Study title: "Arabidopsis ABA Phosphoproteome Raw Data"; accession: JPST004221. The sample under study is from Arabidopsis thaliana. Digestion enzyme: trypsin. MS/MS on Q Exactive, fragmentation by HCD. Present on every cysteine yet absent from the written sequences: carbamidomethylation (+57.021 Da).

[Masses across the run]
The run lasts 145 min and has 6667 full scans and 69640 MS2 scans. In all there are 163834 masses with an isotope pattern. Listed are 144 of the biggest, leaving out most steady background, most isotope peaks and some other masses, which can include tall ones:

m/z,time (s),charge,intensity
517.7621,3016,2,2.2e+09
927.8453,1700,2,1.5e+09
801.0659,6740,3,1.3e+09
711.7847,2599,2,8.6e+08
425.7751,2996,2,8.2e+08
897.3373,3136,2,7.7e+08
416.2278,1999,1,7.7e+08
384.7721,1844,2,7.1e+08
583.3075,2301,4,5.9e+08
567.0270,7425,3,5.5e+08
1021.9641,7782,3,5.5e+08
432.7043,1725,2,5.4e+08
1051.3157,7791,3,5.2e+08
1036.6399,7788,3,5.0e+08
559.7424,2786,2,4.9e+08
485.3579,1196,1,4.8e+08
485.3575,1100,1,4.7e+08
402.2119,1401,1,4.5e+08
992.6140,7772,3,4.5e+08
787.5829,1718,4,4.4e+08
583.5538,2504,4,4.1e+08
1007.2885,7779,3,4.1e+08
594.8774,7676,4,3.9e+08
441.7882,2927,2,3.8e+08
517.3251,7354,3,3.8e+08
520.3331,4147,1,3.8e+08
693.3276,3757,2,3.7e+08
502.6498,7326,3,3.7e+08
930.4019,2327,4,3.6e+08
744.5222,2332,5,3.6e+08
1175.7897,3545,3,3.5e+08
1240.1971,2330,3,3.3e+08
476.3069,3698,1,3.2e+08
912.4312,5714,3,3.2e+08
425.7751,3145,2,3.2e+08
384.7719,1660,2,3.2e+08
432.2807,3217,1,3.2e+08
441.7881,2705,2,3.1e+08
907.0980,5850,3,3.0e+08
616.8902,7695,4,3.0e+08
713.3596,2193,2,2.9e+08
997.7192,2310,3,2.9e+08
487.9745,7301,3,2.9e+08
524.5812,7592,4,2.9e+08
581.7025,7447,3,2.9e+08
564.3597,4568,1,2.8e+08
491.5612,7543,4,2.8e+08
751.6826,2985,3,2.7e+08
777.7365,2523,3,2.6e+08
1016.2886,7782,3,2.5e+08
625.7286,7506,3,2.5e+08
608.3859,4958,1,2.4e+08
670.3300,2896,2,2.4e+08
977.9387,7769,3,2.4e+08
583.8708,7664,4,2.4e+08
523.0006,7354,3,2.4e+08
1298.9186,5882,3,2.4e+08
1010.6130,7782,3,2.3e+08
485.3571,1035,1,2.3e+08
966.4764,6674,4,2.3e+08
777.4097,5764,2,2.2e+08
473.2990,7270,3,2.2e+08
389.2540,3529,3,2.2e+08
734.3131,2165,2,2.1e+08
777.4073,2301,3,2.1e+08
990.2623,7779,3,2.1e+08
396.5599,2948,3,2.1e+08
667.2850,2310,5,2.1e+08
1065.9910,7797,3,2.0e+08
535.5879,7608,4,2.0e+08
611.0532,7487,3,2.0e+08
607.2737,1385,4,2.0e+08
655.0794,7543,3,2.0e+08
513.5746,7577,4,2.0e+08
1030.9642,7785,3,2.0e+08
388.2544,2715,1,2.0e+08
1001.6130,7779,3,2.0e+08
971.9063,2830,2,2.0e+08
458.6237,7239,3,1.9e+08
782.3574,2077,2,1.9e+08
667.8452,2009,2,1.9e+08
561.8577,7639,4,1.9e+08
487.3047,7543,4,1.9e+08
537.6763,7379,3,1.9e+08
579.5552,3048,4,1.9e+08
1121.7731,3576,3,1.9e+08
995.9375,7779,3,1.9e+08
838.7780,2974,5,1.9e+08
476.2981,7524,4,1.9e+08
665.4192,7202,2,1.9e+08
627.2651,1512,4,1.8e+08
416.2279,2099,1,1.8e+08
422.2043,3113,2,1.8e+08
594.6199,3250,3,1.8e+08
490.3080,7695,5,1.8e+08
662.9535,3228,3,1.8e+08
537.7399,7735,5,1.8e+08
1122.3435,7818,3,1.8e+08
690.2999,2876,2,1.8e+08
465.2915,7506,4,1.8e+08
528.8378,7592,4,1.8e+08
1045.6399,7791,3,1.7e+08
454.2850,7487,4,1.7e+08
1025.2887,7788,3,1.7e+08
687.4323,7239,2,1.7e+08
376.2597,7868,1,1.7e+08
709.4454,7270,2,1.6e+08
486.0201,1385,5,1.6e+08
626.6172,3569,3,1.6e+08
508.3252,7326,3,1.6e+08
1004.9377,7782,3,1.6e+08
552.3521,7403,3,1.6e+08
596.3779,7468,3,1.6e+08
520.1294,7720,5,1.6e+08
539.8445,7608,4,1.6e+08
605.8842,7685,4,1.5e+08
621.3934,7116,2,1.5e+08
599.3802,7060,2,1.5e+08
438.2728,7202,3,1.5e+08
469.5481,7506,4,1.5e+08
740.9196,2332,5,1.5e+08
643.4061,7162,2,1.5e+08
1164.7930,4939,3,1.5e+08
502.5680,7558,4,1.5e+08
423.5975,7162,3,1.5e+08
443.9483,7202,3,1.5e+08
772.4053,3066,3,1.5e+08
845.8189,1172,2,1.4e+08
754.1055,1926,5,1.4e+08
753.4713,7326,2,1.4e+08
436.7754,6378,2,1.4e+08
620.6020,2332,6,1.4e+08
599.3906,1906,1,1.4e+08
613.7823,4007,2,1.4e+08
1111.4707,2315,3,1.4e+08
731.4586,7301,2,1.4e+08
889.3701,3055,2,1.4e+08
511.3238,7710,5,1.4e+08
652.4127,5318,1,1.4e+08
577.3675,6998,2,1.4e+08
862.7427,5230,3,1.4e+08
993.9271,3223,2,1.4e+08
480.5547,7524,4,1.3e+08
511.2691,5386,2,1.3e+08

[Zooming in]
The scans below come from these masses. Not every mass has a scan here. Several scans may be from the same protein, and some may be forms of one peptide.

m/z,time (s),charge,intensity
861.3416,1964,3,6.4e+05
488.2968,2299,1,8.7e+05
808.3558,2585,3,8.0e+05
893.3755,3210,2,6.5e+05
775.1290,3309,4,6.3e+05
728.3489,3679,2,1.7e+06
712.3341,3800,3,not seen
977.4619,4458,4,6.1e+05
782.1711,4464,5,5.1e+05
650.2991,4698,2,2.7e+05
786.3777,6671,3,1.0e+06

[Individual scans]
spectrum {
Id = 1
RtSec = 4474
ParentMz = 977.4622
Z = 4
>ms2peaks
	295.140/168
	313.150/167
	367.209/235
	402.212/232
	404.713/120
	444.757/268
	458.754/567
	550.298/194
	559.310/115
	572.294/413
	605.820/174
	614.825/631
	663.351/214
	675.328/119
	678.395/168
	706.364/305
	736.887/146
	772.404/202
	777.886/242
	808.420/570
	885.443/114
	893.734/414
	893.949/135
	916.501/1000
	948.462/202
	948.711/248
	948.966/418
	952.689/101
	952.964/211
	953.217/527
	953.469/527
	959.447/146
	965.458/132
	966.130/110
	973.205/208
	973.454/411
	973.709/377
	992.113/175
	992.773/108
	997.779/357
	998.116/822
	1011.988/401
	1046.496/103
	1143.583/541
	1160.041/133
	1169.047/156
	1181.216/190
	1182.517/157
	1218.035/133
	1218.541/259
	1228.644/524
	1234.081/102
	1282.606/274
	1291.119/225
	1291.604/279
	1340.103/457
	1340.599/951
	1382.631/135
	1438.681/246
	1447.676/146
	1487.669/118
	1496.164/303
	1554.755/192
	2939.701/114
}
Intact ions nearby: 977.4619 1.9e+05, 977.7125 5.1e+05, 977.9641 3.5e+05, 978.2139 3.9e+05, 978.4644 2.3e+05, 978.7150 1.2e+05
Sequences that fit:
  THKPNQPIPSQPFASSS[+79.9663]PSFHPQADPTHPFASSTAK: probable, 85%
Protein: Protein EMSY-LIKE 4 (EML4, Q08A72)
Fragment matches: 808.420 y8 | 404.713 y8^2 | 1143.583 y11 | 572.294 y11^2 | 1554.755 y15 | 777.886 y15^2 | 1011.988 y19^2 | 1182.517 y22^2 | 1218.035 y23^2 | 1340.103 y25^2 | 893.734 y25^3 | 1496.164 y28^2 | 997.779 y28^3 | 367.209 b3 | 706.364 b6 | 402.212 b7^2 | 916.501 b8 | 458.754 b8^2 | 1228.644 b11 | 614.825 b11^2 | 663.351 b12^2 | 736.887 b13^2 | 772.404 b14^2 | 1382.631 b25^2 | 1046.496 y20-H3PO4^2 | 1169.047 y23-H3PO4^2 | 1291.119 y25-H3PO4^2 | 1487.669 y28-NH3^2 | 605.820 b11-H2O^2 | 893.949 b17-H3PO4^2 | 952.964 prec-H3PO4^4 | 973.205 prec-NH3^4 | 295.140 internal PSQ-H2O | 313.150 internal PSQ | 550.298 internal PNQPI | 953.217 prec-H3PO4^4+i | 953.469 prec-H3PO4^4+2i | 973.454 prec-NH3^4+i | 973.709 prec-NH3^4+2i | 998.116 y28^3+i | 1218.541 y23^2+i | 1340.599 y25^2+i

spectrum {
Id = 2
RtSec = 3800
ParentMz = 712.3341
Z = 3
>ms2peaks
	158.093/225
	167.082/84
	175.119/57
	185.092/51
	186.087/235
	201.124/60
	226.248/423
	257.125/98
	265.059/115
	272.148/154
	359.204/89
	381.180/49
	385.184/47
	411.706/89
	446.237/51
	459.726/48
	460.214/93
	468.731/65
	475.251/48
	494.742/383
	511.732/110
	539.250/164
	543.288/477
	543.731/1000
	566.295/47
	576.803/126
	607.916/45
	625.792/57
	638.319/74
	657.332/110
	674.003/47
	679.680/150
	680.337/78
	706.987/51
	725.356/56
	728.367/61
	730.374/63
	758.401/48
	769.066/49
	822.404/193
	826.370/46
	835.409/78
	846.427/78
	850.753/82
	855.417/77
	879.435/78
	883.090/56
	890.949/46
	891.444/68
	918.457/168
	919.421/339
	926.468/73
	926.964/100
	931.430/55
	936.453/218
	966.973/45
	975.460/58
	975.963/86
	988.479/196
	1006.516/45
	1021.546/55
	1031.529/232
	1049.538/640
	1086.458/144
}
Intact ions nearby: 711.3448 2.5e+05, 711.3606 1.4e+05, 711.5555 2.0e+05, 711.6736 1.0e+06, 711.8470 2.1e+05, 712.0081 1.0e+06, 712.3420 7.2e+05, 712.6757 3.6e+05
Sequences that fit:
  NAAQVVHDTLPS[+79.9663]PSVSASM[+15.9949]K: secure, 99%
Protein: Protein EMSY-LIKE 4 (EML4, Q08A72)
Fragment matches: 381.180 y3 | 539.250 y5 | 638.319 y6 | 725.356 y7 | 822.404 y8 | 411.706 y8^2 | 1086.458 y10 | 543.731 y10^2 | 826.370 y15^2 | 975.460 y18^2 | 186.087 b2 | 257.125 b3 | 385.184 b4 | 835.409 b8 | 936.453 b9 | 468.731 b9^2 | 1049.538 b10 | 475.251 y5-CH4SO | 758.401 y8-CH4SO | 988.479 y10-H3PO4 | 494.742 y10-H3PO4^2 | 511.732 y10-CH4SO^2 | 890.949 y17-H3PO4^2 | 931.430 y17-NH3^2 | 926.468 y18-H3PO4^2 | 566.295 b6-NH3 | 919.421 b9-NH3 | 459.726 b9-H2O^2 | 460.214 b9-NH3^2 | 1031.529 b10-H2O | 158.093 a2 | 1021.546 a10 | 679.680 prec-H3PO4^3 | 167.082 internal PS-H2O | 185.092 internal PS | 265.059 internal PS[+79.9663] | 891.444 y17-H3PO4^2+i | 926.964 y18-H3PO4^2+i | 975.963 y18^2+i

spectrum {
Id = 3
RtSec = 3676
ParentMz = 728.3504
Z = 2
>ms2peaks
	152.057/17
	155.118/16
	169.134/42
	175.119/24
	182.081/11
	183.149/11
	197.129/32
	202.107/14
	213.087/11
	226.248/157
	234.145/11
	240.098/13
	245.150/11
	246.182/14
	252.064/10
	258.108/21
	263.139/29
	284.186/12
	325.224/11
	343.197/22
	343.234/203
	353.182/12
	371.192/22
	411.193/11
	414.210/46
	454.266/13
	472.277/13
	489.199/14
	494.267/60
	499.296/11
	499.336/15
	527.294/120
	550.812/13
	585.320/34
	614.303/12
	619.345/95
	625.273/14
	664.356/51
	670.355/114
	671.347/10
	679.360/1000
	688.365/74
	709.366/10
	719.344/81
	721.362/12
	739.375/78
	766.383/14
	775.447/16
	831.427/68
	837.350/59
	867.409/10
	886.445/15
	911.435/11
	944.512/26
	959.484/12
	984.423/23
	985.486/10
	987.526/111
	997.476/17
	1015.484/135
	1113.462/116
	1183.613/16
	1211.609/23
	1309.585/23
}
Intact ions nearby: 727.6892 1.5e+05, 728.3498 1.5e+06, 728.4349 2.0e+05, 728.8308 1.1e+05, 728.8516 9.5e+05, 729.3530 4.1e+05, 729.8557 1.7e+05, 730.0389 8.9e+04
Sequences that fit:
  RTSS[+79.9663]IPDFEPVK: uncertain, 60%
  RTS[+79.9663]SIPDFEPVK: outside chance, 30%
  RT[+79.9663]SSIPDFEPVK: outside chance, 10%
Protein: F-box protein (DUF295) (ATFDB2, Q9SXC7)
Fragment matches for the first candidate: 246.182 y2 | 343.234 y3 | 472.277 y4 | 619.345 y5 | 831.427 y7 | 944.512 y8 | 625.273 b5 | 837.350 b7 | 984.423 b8 | 1113.462 b9 | 1309.585 b11 | 325.224 y3-H2O | 454.266 y4-H2O | 414.210 b4-H3PO4 | 527.294 b5-H3PO4 | 739.375 b7-H3PO4 | 886.445 b8-H3PO4 | 1015.484 b9-H3PO4 | 1211.609 b11-H3PO4 | 679.360 prec-H3PO4^2 | 719.344 prec-H2O^2 | 169.134 internal PV-CO | 197.129 internal PV | 213.087 internal PD | 489.199 internal PDFE

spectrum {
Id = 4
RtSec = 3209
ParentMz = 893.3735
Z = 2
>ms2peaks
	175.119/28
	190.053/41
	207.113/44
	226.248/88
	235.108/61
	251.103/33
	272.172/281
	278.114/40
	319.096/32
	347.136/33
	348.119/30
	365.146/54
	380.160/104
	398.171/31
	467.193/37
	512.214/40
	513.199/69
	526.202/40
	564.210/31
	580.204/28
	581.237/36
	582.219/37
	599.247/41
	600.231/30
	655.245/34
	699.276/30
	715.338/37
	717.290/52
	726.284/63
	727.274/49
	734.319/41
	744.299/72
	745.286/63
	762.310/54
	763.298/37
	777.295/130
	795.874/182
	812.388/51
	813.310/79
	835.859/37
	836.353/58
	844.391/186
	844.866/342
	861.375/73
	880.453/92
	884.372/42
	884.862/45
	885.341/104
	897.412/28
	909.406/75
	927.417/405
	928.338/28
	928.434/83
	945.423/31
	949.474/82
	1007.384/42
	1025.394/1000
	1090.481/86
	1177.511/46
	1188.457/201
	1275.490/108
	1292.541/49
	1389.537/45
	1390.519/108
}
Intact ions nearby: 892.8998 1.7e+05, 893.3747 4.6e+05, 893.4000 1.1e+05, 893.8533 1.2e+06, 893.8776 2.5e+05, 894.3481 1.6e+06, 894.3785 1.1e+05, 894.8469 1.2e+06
Sequences that fit:
  [+42.0106]-M[+15.9949]EYEKS[+79.9663]PTATTFSR: probable, 85%
Protein: Auxilin-like protein 1 (AUL1, Q9FWS1)
Fragment matches: 175.119 y1 | 880.453 y8 | 190.053 b1 | 319.096 b2 | 949.474 y9-H3PO4 | 844.391 prec-H3PO4^2 | 861.375 prec-CH4SO^2 | 884.372 prec-H2O^2 | 884.862 prec-NH3^2

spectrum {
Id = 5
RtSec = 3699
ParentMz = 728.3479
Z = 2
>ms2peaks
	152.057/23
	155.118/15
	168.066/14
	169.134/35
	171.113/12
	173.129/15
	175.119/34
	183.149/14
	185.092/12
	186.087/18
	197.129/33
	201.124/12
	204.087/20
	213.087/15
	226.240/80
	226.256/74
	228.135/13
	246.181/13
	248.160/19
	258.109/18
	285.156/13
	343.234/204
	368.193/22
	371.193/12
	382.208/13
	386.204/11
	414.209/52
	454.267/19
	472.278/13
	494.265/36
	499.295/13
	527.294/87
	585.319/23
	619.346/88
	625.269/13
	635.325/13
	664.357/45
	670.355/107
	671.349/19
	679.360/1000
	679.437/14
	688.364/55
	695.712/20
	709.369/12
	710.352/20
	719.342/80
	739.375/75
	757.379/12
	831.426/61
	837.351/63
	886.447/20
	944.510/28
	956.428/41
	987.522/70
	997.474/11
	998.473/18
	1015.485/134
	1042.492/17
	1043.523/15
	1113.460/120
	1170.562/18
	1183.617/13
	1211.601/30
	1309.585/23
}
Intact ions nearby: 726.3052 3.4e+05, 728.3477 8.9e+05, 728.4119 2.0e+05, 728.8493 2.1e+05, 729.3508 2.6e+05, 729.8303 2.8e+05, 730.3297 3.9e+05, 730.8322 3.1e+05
Sequences that fit:
  RTSS[+79.9663]IPDFEPVK: uncertain, 60%
  RTS[+79.9663]SIPDFEPVK: outside chance, 30%
  RT[+79.9663]SSIPDFEPVK: outside chance, 10%
Protein: F-box protein (DUF295) (ATFDB2, Q9SXC7)
Fragment matches for the first candidate: 246.181 y2 | 343.234 y3 | 472.278 y4 | 619.346 y5 | 831.426 y7 | 944.510 y8 | 625.269 b5 | 837.351 b7 | 1113.460 b9 | 1309.585 b11 | 454.267 y4-H2O | 414.209 b4-H3PO4 | 527.294 b5-H3PO4 | 739.375 b7-H3PO4 | 886.447 b8-H3PO4 | 1015.485 b9-H3PO4 | 1211.601 b11-H3PO4 | 679.360 prec-H3PO4^2 | 719.342 prec-H2O^2 | 169.134 internal PV-CO | 185.092 internal PD-CO | 197.129 internal PV | 213.087 internal PD

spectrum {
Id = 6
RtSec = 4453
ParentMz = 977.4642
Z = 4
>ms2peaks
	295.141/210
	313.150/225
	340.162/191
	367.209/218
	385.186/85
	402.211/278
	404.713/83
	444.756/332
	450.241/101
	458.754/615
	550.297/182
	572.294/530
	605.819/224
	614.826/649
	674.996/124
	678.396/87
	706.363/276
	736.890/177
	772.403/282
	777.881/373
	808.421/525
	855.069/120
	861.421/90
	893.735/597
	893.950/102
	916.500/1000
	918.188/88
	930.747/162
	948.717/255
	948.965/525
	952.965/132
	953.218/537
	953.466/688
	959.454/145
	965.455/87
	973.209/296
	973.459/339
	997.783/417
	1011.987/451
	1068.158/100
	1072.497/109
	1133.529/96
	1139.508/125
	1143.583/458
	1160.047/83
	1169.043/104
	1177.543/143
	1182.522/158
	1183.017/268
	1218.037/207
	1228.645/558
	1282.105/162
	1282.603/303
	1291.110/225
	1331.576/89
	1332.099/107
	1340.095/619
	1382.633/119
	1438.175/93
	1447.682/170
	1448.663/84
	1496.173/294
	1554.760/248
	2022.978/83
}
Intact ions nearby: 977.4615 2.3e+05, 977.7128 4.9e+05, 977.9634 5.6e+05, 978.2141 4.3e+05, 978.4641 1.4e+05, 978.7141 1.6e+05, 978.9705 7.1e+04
Same precursor as scan 1 and at about the same time. Recurring here: that scan's y15^2, y19^2, y22^2, y23^2, y25^2, y25^3, y28^2 and y28^3.
Sequences that fit:
  THKPNQPIPSQPFASSS[+79.9663]PSFHPQADPTHPFASSTAK: favoured, 75%
  THKPNQPIPSQPFAS[+79.9663]SSPSFHPQADPTHPFASSTAK: outside chance, 5%
  THKPNQPIPSQPFASS[+79.9663]SPSFHPQADPTHPFASSTAK: outside chance, 5%
Protein: Protein EMSY-LIKE 4 (EML4, Q08A72)
Fragment matches for the first candidate: 808.421 y8 | 404.713 y8^2 | 1143.583 y11 | 572.294 y11^2 | 1554.760 y15 | 777.881 y15^2 | 2022.978 y19 | 1011.987 y19^2 | 674.996 y19^3 | 1182.522 y22^2 | 1218.037 y23^2 | 1340.095 y25^2 | 893.735 y25^3 | 1496.173 y28^2 | 997.783 y28^3 | 367.209 b3 | 706.363 b6 | 402.211 b7^2 | 916.500 b8 | 458.754 b8^2 | 1228.645 b11 | 614.826 b11^2 | 736.890 b13^2 | 772.403 b14^2 | 1382.633 b25^2 | 1133.529 y22-H3PO4^2 | 1169.043 y23-H3PO4^2 | 1291.110 y25-H3PO4^2 | 1331.576 y25-NH3^2 | 450.241 b8-NH3^2 | 605.819 b11-H2O^2 | 893.950 b17-H3PO4^2 | 952.965 prec-H3PO4^4 | 973.209 prec-NH3^4 | 295.141 internal PSQ-H2O | 313.150 internal PSQ | 340.162 internal PNQ | 550.297 internal PNQPI | 953.218 prec-H3PO4^4+i | 953.466 prec-H3PO4^4+2i | 973.459 prec-NH3^4+i | 1183.017 y22^2+i

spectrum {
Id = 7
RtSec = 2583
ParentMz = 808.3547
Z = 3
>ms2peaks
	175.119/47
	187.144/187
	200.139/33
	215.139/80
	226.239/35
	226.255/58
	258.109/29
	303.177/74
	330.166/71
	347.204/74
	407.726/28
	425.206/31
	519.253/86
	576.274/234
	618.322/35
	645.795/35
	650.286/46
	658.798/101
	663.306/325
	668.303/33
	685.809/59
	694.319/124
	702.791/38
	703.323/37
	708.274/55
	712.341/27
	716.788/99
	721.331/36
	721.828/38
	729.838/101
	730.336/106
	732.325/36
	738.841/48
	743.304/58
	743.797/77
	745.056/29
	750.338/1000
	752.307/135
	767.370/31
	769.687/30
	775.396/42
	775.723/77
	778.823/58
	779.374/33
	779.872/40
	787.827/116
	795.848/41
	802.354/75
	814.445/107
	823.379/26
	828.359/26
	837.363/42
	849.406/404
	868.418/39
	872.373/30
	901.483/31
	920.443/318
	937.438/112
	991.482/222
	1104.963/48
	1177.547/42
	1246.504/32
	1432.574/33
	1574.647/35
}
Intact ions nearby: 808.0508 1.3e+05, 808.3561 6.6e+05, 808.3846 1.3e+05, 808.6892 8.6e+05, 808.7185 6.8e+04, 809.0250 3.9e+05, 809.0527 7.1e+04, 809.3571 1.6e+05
Sequences that fit:
  TLDVNHSTS[+79.9663]PNGEAAVSSGGDTAR: secure, 98%
Protein: Paired amphipathic helix protein Sin3-like 1 (SNL1, Q9SRH9)
Fragment matches: 175.119 y1 | 347.204 y3 | 519.253 y5 | 576.274 y6 | 663.306 y7 | 750.338 y8 | 849.406 y9 | 425.206 y9^2 | 920.443 y10 | 991.482 y11 | 1177.547 y13 | 1104.963 y22^2 | 215.139 b2 | 330.166 b3 | 767.370 b7 | 868.418 b8 | 1246.504 b11 | 1432.574 b13 | 716.788 b13^2 | 752.307 b14^2 | 1574.647 b15 | 787.827 b15^2 | 837.363 b16^2 | 732.325 y8-H2O | 823.379 y18-H3PO4^2 | 937.438 b9-H3PO4 | 708.274 b13-NH3^2 | 703.323 b14-H3PO4^2 | 743.304 b14-H2O^2 | 743.797 b14-NH3^2 | 738.841 b15-H3PO4^2 | 778.823 b15-H2O^2 | 828.359 b16-H2O^2 | 187.144 a2 | 802.354 prec-H2O^3 | 258.109 internal GEA

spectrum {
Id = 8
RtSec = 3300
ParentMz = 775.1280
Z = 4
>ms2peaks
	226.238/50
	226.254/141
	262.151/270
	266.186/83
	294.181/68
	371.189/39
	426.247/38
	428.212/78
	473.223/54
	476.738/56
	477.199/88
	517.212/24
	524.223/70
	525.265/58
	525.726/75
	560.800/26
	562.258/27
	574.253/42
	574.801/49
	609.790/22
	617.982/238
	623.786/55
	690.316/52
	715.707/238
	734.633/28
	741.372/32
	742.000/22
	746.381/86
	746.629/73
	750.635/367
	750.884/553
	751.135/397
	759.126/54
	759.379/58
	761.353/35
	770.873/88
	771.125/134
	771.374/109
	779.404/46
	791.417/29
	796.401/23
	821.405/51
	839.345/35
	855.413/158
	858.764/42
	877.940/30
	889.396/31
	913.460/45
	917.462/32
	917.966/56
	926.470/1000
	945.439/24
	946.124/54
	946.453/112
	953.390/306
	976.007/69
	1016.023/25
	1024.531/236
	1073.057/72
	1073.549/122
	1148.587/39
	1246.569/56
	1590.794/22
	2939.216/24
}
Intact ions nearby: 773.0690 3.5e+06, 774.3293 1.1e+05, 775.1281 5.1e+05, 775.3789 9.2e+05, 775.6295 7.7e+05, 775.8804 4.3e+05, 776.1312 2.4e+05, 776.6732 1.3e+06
Sequences that fit:
  SS[+79.9663]LRPAM[+15.9949]NPPVPIAERPDKPSAGAGQDSR: uncertain, 50%
  S[+79.9663]SLRPAM[+15.9949]NPPVPIAERPDKPSAGAGQDSR: uncertain, 50%
Protein: Casein kinase 1-like protein 8 (CKL8, Q9LSX4)
Fragment matches for the first candidate: 262.151 y2 | 562.258 y5 | 690.316 y7 | 761.353 y8 | 945.439 y10 | 473.223 y10^2 | 821.405 y16^2 | 877.940 y17^2 | 926.470 y18^2 | 617.982 y18^3 | 976.007 y19^2 | 1024.531 y20^2 | 1073.057 y21^2 | 715.707 y21^3 | 858.764 y25^3 | 524.223 b4 | 839.345 b7 | 953.390 b8 | 477.199 b8^2 | 525.726 b9^2 | 574.253 b10^2 | 1246.569 b11 | 623.786 b11^2 | 946.124 b27^3 | 917.462 y18-H2O^2 | 1016.023 y20-NH3^2 | 426.247 b4-H3PO4 | 741.372 b7-H3PO4 | 371.189 b7-H3PO4^2 | 855.413 b8-H3PO4 | 889.396 b8-CH4SO | 428.212 b8-H3PO4^2 | 476.738 b9-H3PO4^2 | 517.212 b9-NH3^2 | 525.265 b10-H3PO4^2 | 1148.587 b11-H3PO4 | 574.801 b11-H3PO4^2 | 750.635 prec-H3PO4^4 | 759.126 prec-CH4SO^4 | 770.873 prec-NH3^4 | 294.181 internal PPV | 750.884 prec-H3PO4^4+i | 751.135 prec-H3PO4^4+2i | 759.379 prec-CH4SO^4+i | 771.125 prec-NH3^4+i | 771.374 prec-NH3^4+2i | 917.966 y18-H2O^2+i | 946.453 b27^3+i

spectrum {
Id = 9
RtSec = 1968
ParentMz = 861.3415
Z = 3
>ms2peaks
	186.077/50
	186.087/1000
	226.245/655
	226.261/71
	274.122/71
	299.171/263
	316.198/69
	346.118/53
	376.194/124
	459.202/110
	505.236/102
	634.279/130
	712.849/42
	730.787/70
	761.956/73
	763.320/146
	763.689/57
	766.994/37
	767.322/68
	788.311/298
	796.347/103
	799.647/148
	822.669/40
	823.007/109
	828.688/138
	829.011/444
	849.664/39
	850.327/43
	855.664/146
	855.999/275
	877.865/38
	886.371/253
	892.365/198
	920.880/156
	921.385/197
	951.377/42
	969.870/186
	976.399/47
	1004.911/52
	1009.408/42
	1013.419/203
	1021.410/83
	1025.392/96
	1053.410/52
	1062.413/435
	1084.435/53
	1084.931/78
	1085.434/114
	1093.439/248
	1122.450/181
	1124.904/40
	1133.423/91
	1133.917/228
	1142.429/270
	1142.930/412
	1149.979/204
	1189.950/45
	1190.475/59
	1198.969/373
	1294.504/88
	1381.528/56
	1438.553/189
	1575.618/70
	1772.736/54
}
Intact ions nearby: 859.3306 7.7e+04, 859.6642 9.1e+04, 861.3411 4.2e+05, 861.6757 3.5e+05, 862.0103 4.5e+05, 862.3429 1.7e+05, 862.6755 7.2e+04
Sequences that fit:
  GQLCGQS[+79.9663]PVHGSGDTEEEEEGGSR: secure, 99%
Protein: Paired amphipathic helix protein Sin3-like 1 (SNL1, Q9SRH9)
Fragment matches: 376.194 y4 | 505.236 y5 | 634.279 y6 | 763.320 y7 | 892.365 y8 | 1021.410 y9 | 1122.450 y10 | 1294.504 y12 | 1381.528 y13 | 1438.553 y14 | 1575.618 y15 | 788.311 y15^2 | 886.371 y17^2 | 969.870 y18^2 | 1062.413 y20^2 | 1142.429 y21^2 | 761.956 y21^3 | 1198.969 y22^2 | 799.647 y22^3 | 186.087 b2 | 299.171 b3 | 459.202 b4 | 730.787 b14^2 | 877.865 y17-NH3^2 | 920.880 y18-H3PO4^2 | 1025.392 y19-NH3^2 | 1013.419 y20-H3PO4^2 | 1053.410 y20-H2O^2 | 1093.439 y21-H3PO4^2 | 1133.423 y21-H2O^2 | 1133.917 y21-NH3^2 | 1149.979 y22-H3PO4^2 | 828.688 prec-H3PO4^3 | 855.664 prec-NH3^3 | 274.122 internal LC | 346.118 internal CGQ | 855.999 prec-NH3^3+i | 921.385 y18-H3PO4^2+i | 1142.930 y21^2+i

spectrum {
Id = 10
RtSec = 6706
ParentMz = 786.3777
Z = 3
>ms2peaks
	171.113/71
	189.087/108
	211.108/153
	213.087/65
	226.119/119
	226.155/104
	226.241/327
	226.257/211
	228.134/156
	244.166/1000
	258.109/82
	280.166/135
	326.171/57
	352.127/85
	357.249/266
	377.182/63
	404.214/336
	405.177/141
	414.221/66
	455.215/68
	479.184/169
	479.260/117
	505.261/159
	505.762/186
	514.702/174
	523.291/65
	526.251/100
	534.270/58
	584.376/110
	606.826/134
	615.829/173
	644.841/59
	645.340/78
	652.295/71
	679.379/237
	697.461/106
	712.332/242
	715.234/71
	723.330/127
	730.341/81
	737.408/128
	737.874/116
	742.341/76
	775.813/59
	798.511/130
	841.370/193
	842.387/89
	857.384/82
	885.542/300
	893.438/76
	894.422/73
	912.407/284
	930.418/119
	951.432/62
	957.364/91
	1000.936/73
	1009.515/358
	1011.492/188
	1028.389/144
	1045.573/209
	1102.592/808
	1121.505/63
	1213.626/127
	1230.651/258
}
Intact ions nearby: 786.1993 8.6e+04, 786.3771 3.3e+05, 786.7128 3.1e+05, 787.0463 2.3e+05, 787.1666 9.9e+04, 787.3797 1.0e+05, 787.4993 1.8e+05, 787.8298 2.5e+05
Sequences that fit:
  TSS[+79.9663]FPDIEAVQGCSTLNLLPK: probable, 90%
  TS[+79.9663]SFPDIEAVQGCSTLNLLPK: outside chance, 5%
Protein: F-box protein (DUF295) (ATFDB2, Q9SXC7)
Fragment matches for the first candidate: 244.166 y2 | 357.249 y3 | 584.376 y5 | 697.461 y6 | 798.511 y7 | 885.542 y8 | 1045.573 y9 | 523.291 y9^2 | 1102.592 y10 | 1230.651 y11 | 615.829 y11^2 | 189.087 b2 | 715.234 b6 | 957.364 b8 | 1028.389 b9 | 226.155 y2-H2O | 1213.626 y11-NH3 | 606.826 y11-H2O^2 | 258.109 b3-H3PO4 | 405.177 b4-H3PO4 | 730.341 b7-H3PO4 | 930.418 b9-H3PO4 | 171.113 internal AV | 213.087 internal PD | 228.134 internal VQ | 326.171 internal PDI | 455.215 internal PDIE | 526.251 internal PDIEA

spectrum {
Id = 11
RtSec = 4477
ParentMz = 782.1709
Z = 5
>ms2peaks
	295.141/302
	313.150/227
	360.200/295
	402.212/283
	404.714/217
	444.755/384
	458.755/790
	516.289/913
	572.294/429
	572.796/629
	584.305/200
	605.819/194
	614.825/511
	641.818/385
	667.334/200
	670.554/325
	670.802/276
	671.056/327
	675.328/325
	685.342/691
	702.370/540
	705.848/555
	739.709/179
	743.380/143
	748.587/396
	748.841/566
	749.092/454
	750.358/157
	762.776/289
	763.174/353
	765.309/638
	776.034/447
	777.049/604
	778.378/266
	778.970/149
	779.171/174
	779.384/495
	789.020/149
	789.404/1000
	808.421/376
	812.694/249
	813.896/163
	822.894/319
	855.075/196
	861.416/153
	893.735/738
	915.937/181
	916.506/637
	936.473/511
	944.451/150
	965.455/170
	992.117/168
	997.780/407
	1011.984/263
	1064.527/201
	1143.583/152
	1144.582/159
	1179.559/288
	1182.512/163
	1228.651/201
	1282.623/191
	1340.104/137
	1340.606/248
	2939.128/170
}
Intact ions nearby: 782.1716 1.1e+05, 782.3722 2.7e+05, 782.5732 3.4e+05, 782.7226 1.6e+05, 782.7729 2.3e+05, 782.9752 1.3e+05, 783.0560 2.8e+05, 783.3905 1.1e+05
Sequences that fit:
  THKPNQPIPSQPFASSS[+79.9663]PSFHPQADPTHPFASSTAK: uncertain, 40%
  THKPNQPIPSQPFAS[+79.9663]SSPSFHPQADPTHPFASSTAK: outside chance, 10%
  THKPNQPIPSQPFASS[+79.9663]SPSFHPQADPTHPFASSTAK: outside chance, 5%
Protein: Protein EMSY-LIKE 4 (EML4, Q08A72), if the peptide is right
Fragment matches for the first candidate: 808.421 y8 | 404.714 y8^2 | 1143.583 y11 | 572.294 y11^2 | 1011.984 y19^2 | 1182.512 y22^2 | 1340.104 y25^2 | 893.735 y25^3 | 997.780 y28^3 | 402.212 b7^2 | 916.506 b8 | 458.755 b8^2 | 1228.651 b11 | 614.825 b11^2 | 605.819 b11-H2O^2 | 295.141 internal PSQ-H2O | 313.150 internal PSQ | 1144.582 y11+i | 1340.606 y25^2+i

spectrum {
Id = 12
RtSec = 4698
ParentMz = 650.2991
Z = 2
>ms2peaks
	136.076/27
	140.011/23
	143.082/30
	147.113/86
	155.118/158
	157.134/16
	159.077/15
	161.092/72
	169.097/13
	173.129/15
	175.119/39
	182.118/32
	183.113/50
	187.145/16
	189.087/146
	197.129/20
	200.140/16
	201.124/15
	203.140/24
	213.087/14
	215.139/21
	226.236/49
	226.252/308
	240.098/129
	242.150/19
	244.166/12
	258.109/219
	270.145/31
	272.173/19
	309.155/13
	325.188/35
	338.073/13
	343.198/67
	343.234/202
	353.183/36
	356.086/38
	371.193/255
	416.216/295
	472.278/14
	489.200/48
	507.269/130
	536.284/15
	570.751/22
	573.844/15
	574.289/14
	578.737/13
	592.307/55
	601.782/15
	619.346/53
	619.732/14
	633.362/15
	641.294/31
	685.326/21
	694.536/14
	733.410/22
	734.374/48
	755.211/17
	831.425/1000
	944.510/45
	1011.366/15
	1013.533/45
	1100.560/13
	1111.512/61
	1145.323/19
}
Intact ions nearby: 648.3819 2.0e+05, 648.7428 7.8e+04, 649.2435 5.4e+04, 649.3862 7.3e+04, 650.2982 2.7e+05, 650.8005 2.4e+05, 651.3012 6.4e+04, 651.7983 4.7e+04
Sequences that fit:
  TSS[+79.9663]IPDFEPVK: secure, 99%
Protein: F-box protein (DUF295) (ATFDB2, Q9SXC7)
Fragment matches: 147.113 y1 | 343.234 y3 | 472.278 y4 | 619.346 y5 | 734.374 y6 | 831.425 y7 | 416.216 y7^2 | 944.510 y8 | 1111.512 y9 | 189.087 b2 | 356.086 b3 | 1013.533 y9-H3PO4 | 507.269 y9-H3PO4^2 | 1100.560 y10-H3PO4 | 258.109 b3-H3PO4 | 338.073 b3-H2O | 371.193 b4-H3PO4 | 161.092 a2 | 641.294 prec-H2O^2 | 197.129 internal PV | 213.087 internal PD | 489.200 internal PDFE

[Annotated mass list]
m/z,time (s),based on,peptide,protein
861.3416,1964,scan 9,GQLCGQS[+79.9663]PVHGSGDTEEEEEGGSR,SNL1
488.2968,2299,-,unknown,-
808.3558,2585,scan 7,TLDVNHSTS[+79.9663]PNGEAAVSSGGDTAR,SNL1
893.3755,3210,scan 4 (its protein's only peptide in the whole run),[+42.0106]-M[+15.9949]EYEKS[+79.9663]PTATTFSR,AUL1 (rests on one peptide)
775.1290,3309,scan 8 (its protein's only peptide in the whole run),SS[+79.9663]LRPAM[+15.9949]NPPVPIAERPDKPSAGAGQDSR (site uncertain),CKL8 (rests on one peptide)
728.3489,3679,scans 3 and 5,RTSS[+79.9663]IPDFEPVK (site uncertain),ATFDB2
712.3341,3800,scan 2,NAAQVVHDTLPS[+79.9663]PSVSASM[+15.9949]K,EML4
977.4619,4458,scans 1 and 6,THKPNQPIPSQPFASSS[+79.9663]PSFHPQADPTHPFASSTAK,EML4
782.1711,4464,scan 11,THKPNQPIPSQPFASSS[+79.9663]PSFHPQADPTHPFASSTAK (only a guess),"EML4, if the peptide is right"
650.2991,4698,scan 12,TSS[+79.9663]IPDFEPVK,ATFDB2
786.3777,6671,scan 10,TSS[+79.9663]FPDIEAVQGCSTLNLLPK (site uncertain),ATFDB2

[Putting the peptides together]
- Scans 1, 2 and 6: 2 peptides of Protein EMSY-LIKE 4 (EML4, Q08A72). These scans cover residues 136-191 of its 429 residues. Scan 11 may belong here too.
- Scans 3, 5, 10 and 12: 3 peptides of F-box protein (DUF295) (ATFDB2, Q9SXC7). These scans cover residues 9-29 and 38-49 of its 413 residues.
- Scans 7 and 9: 2 peptides of Paired amphipathic helix protein Sin3-like 1 (SNL1, Q9SRH9). These scans cover residues 24-47 and 762-785 of its 1372 residues.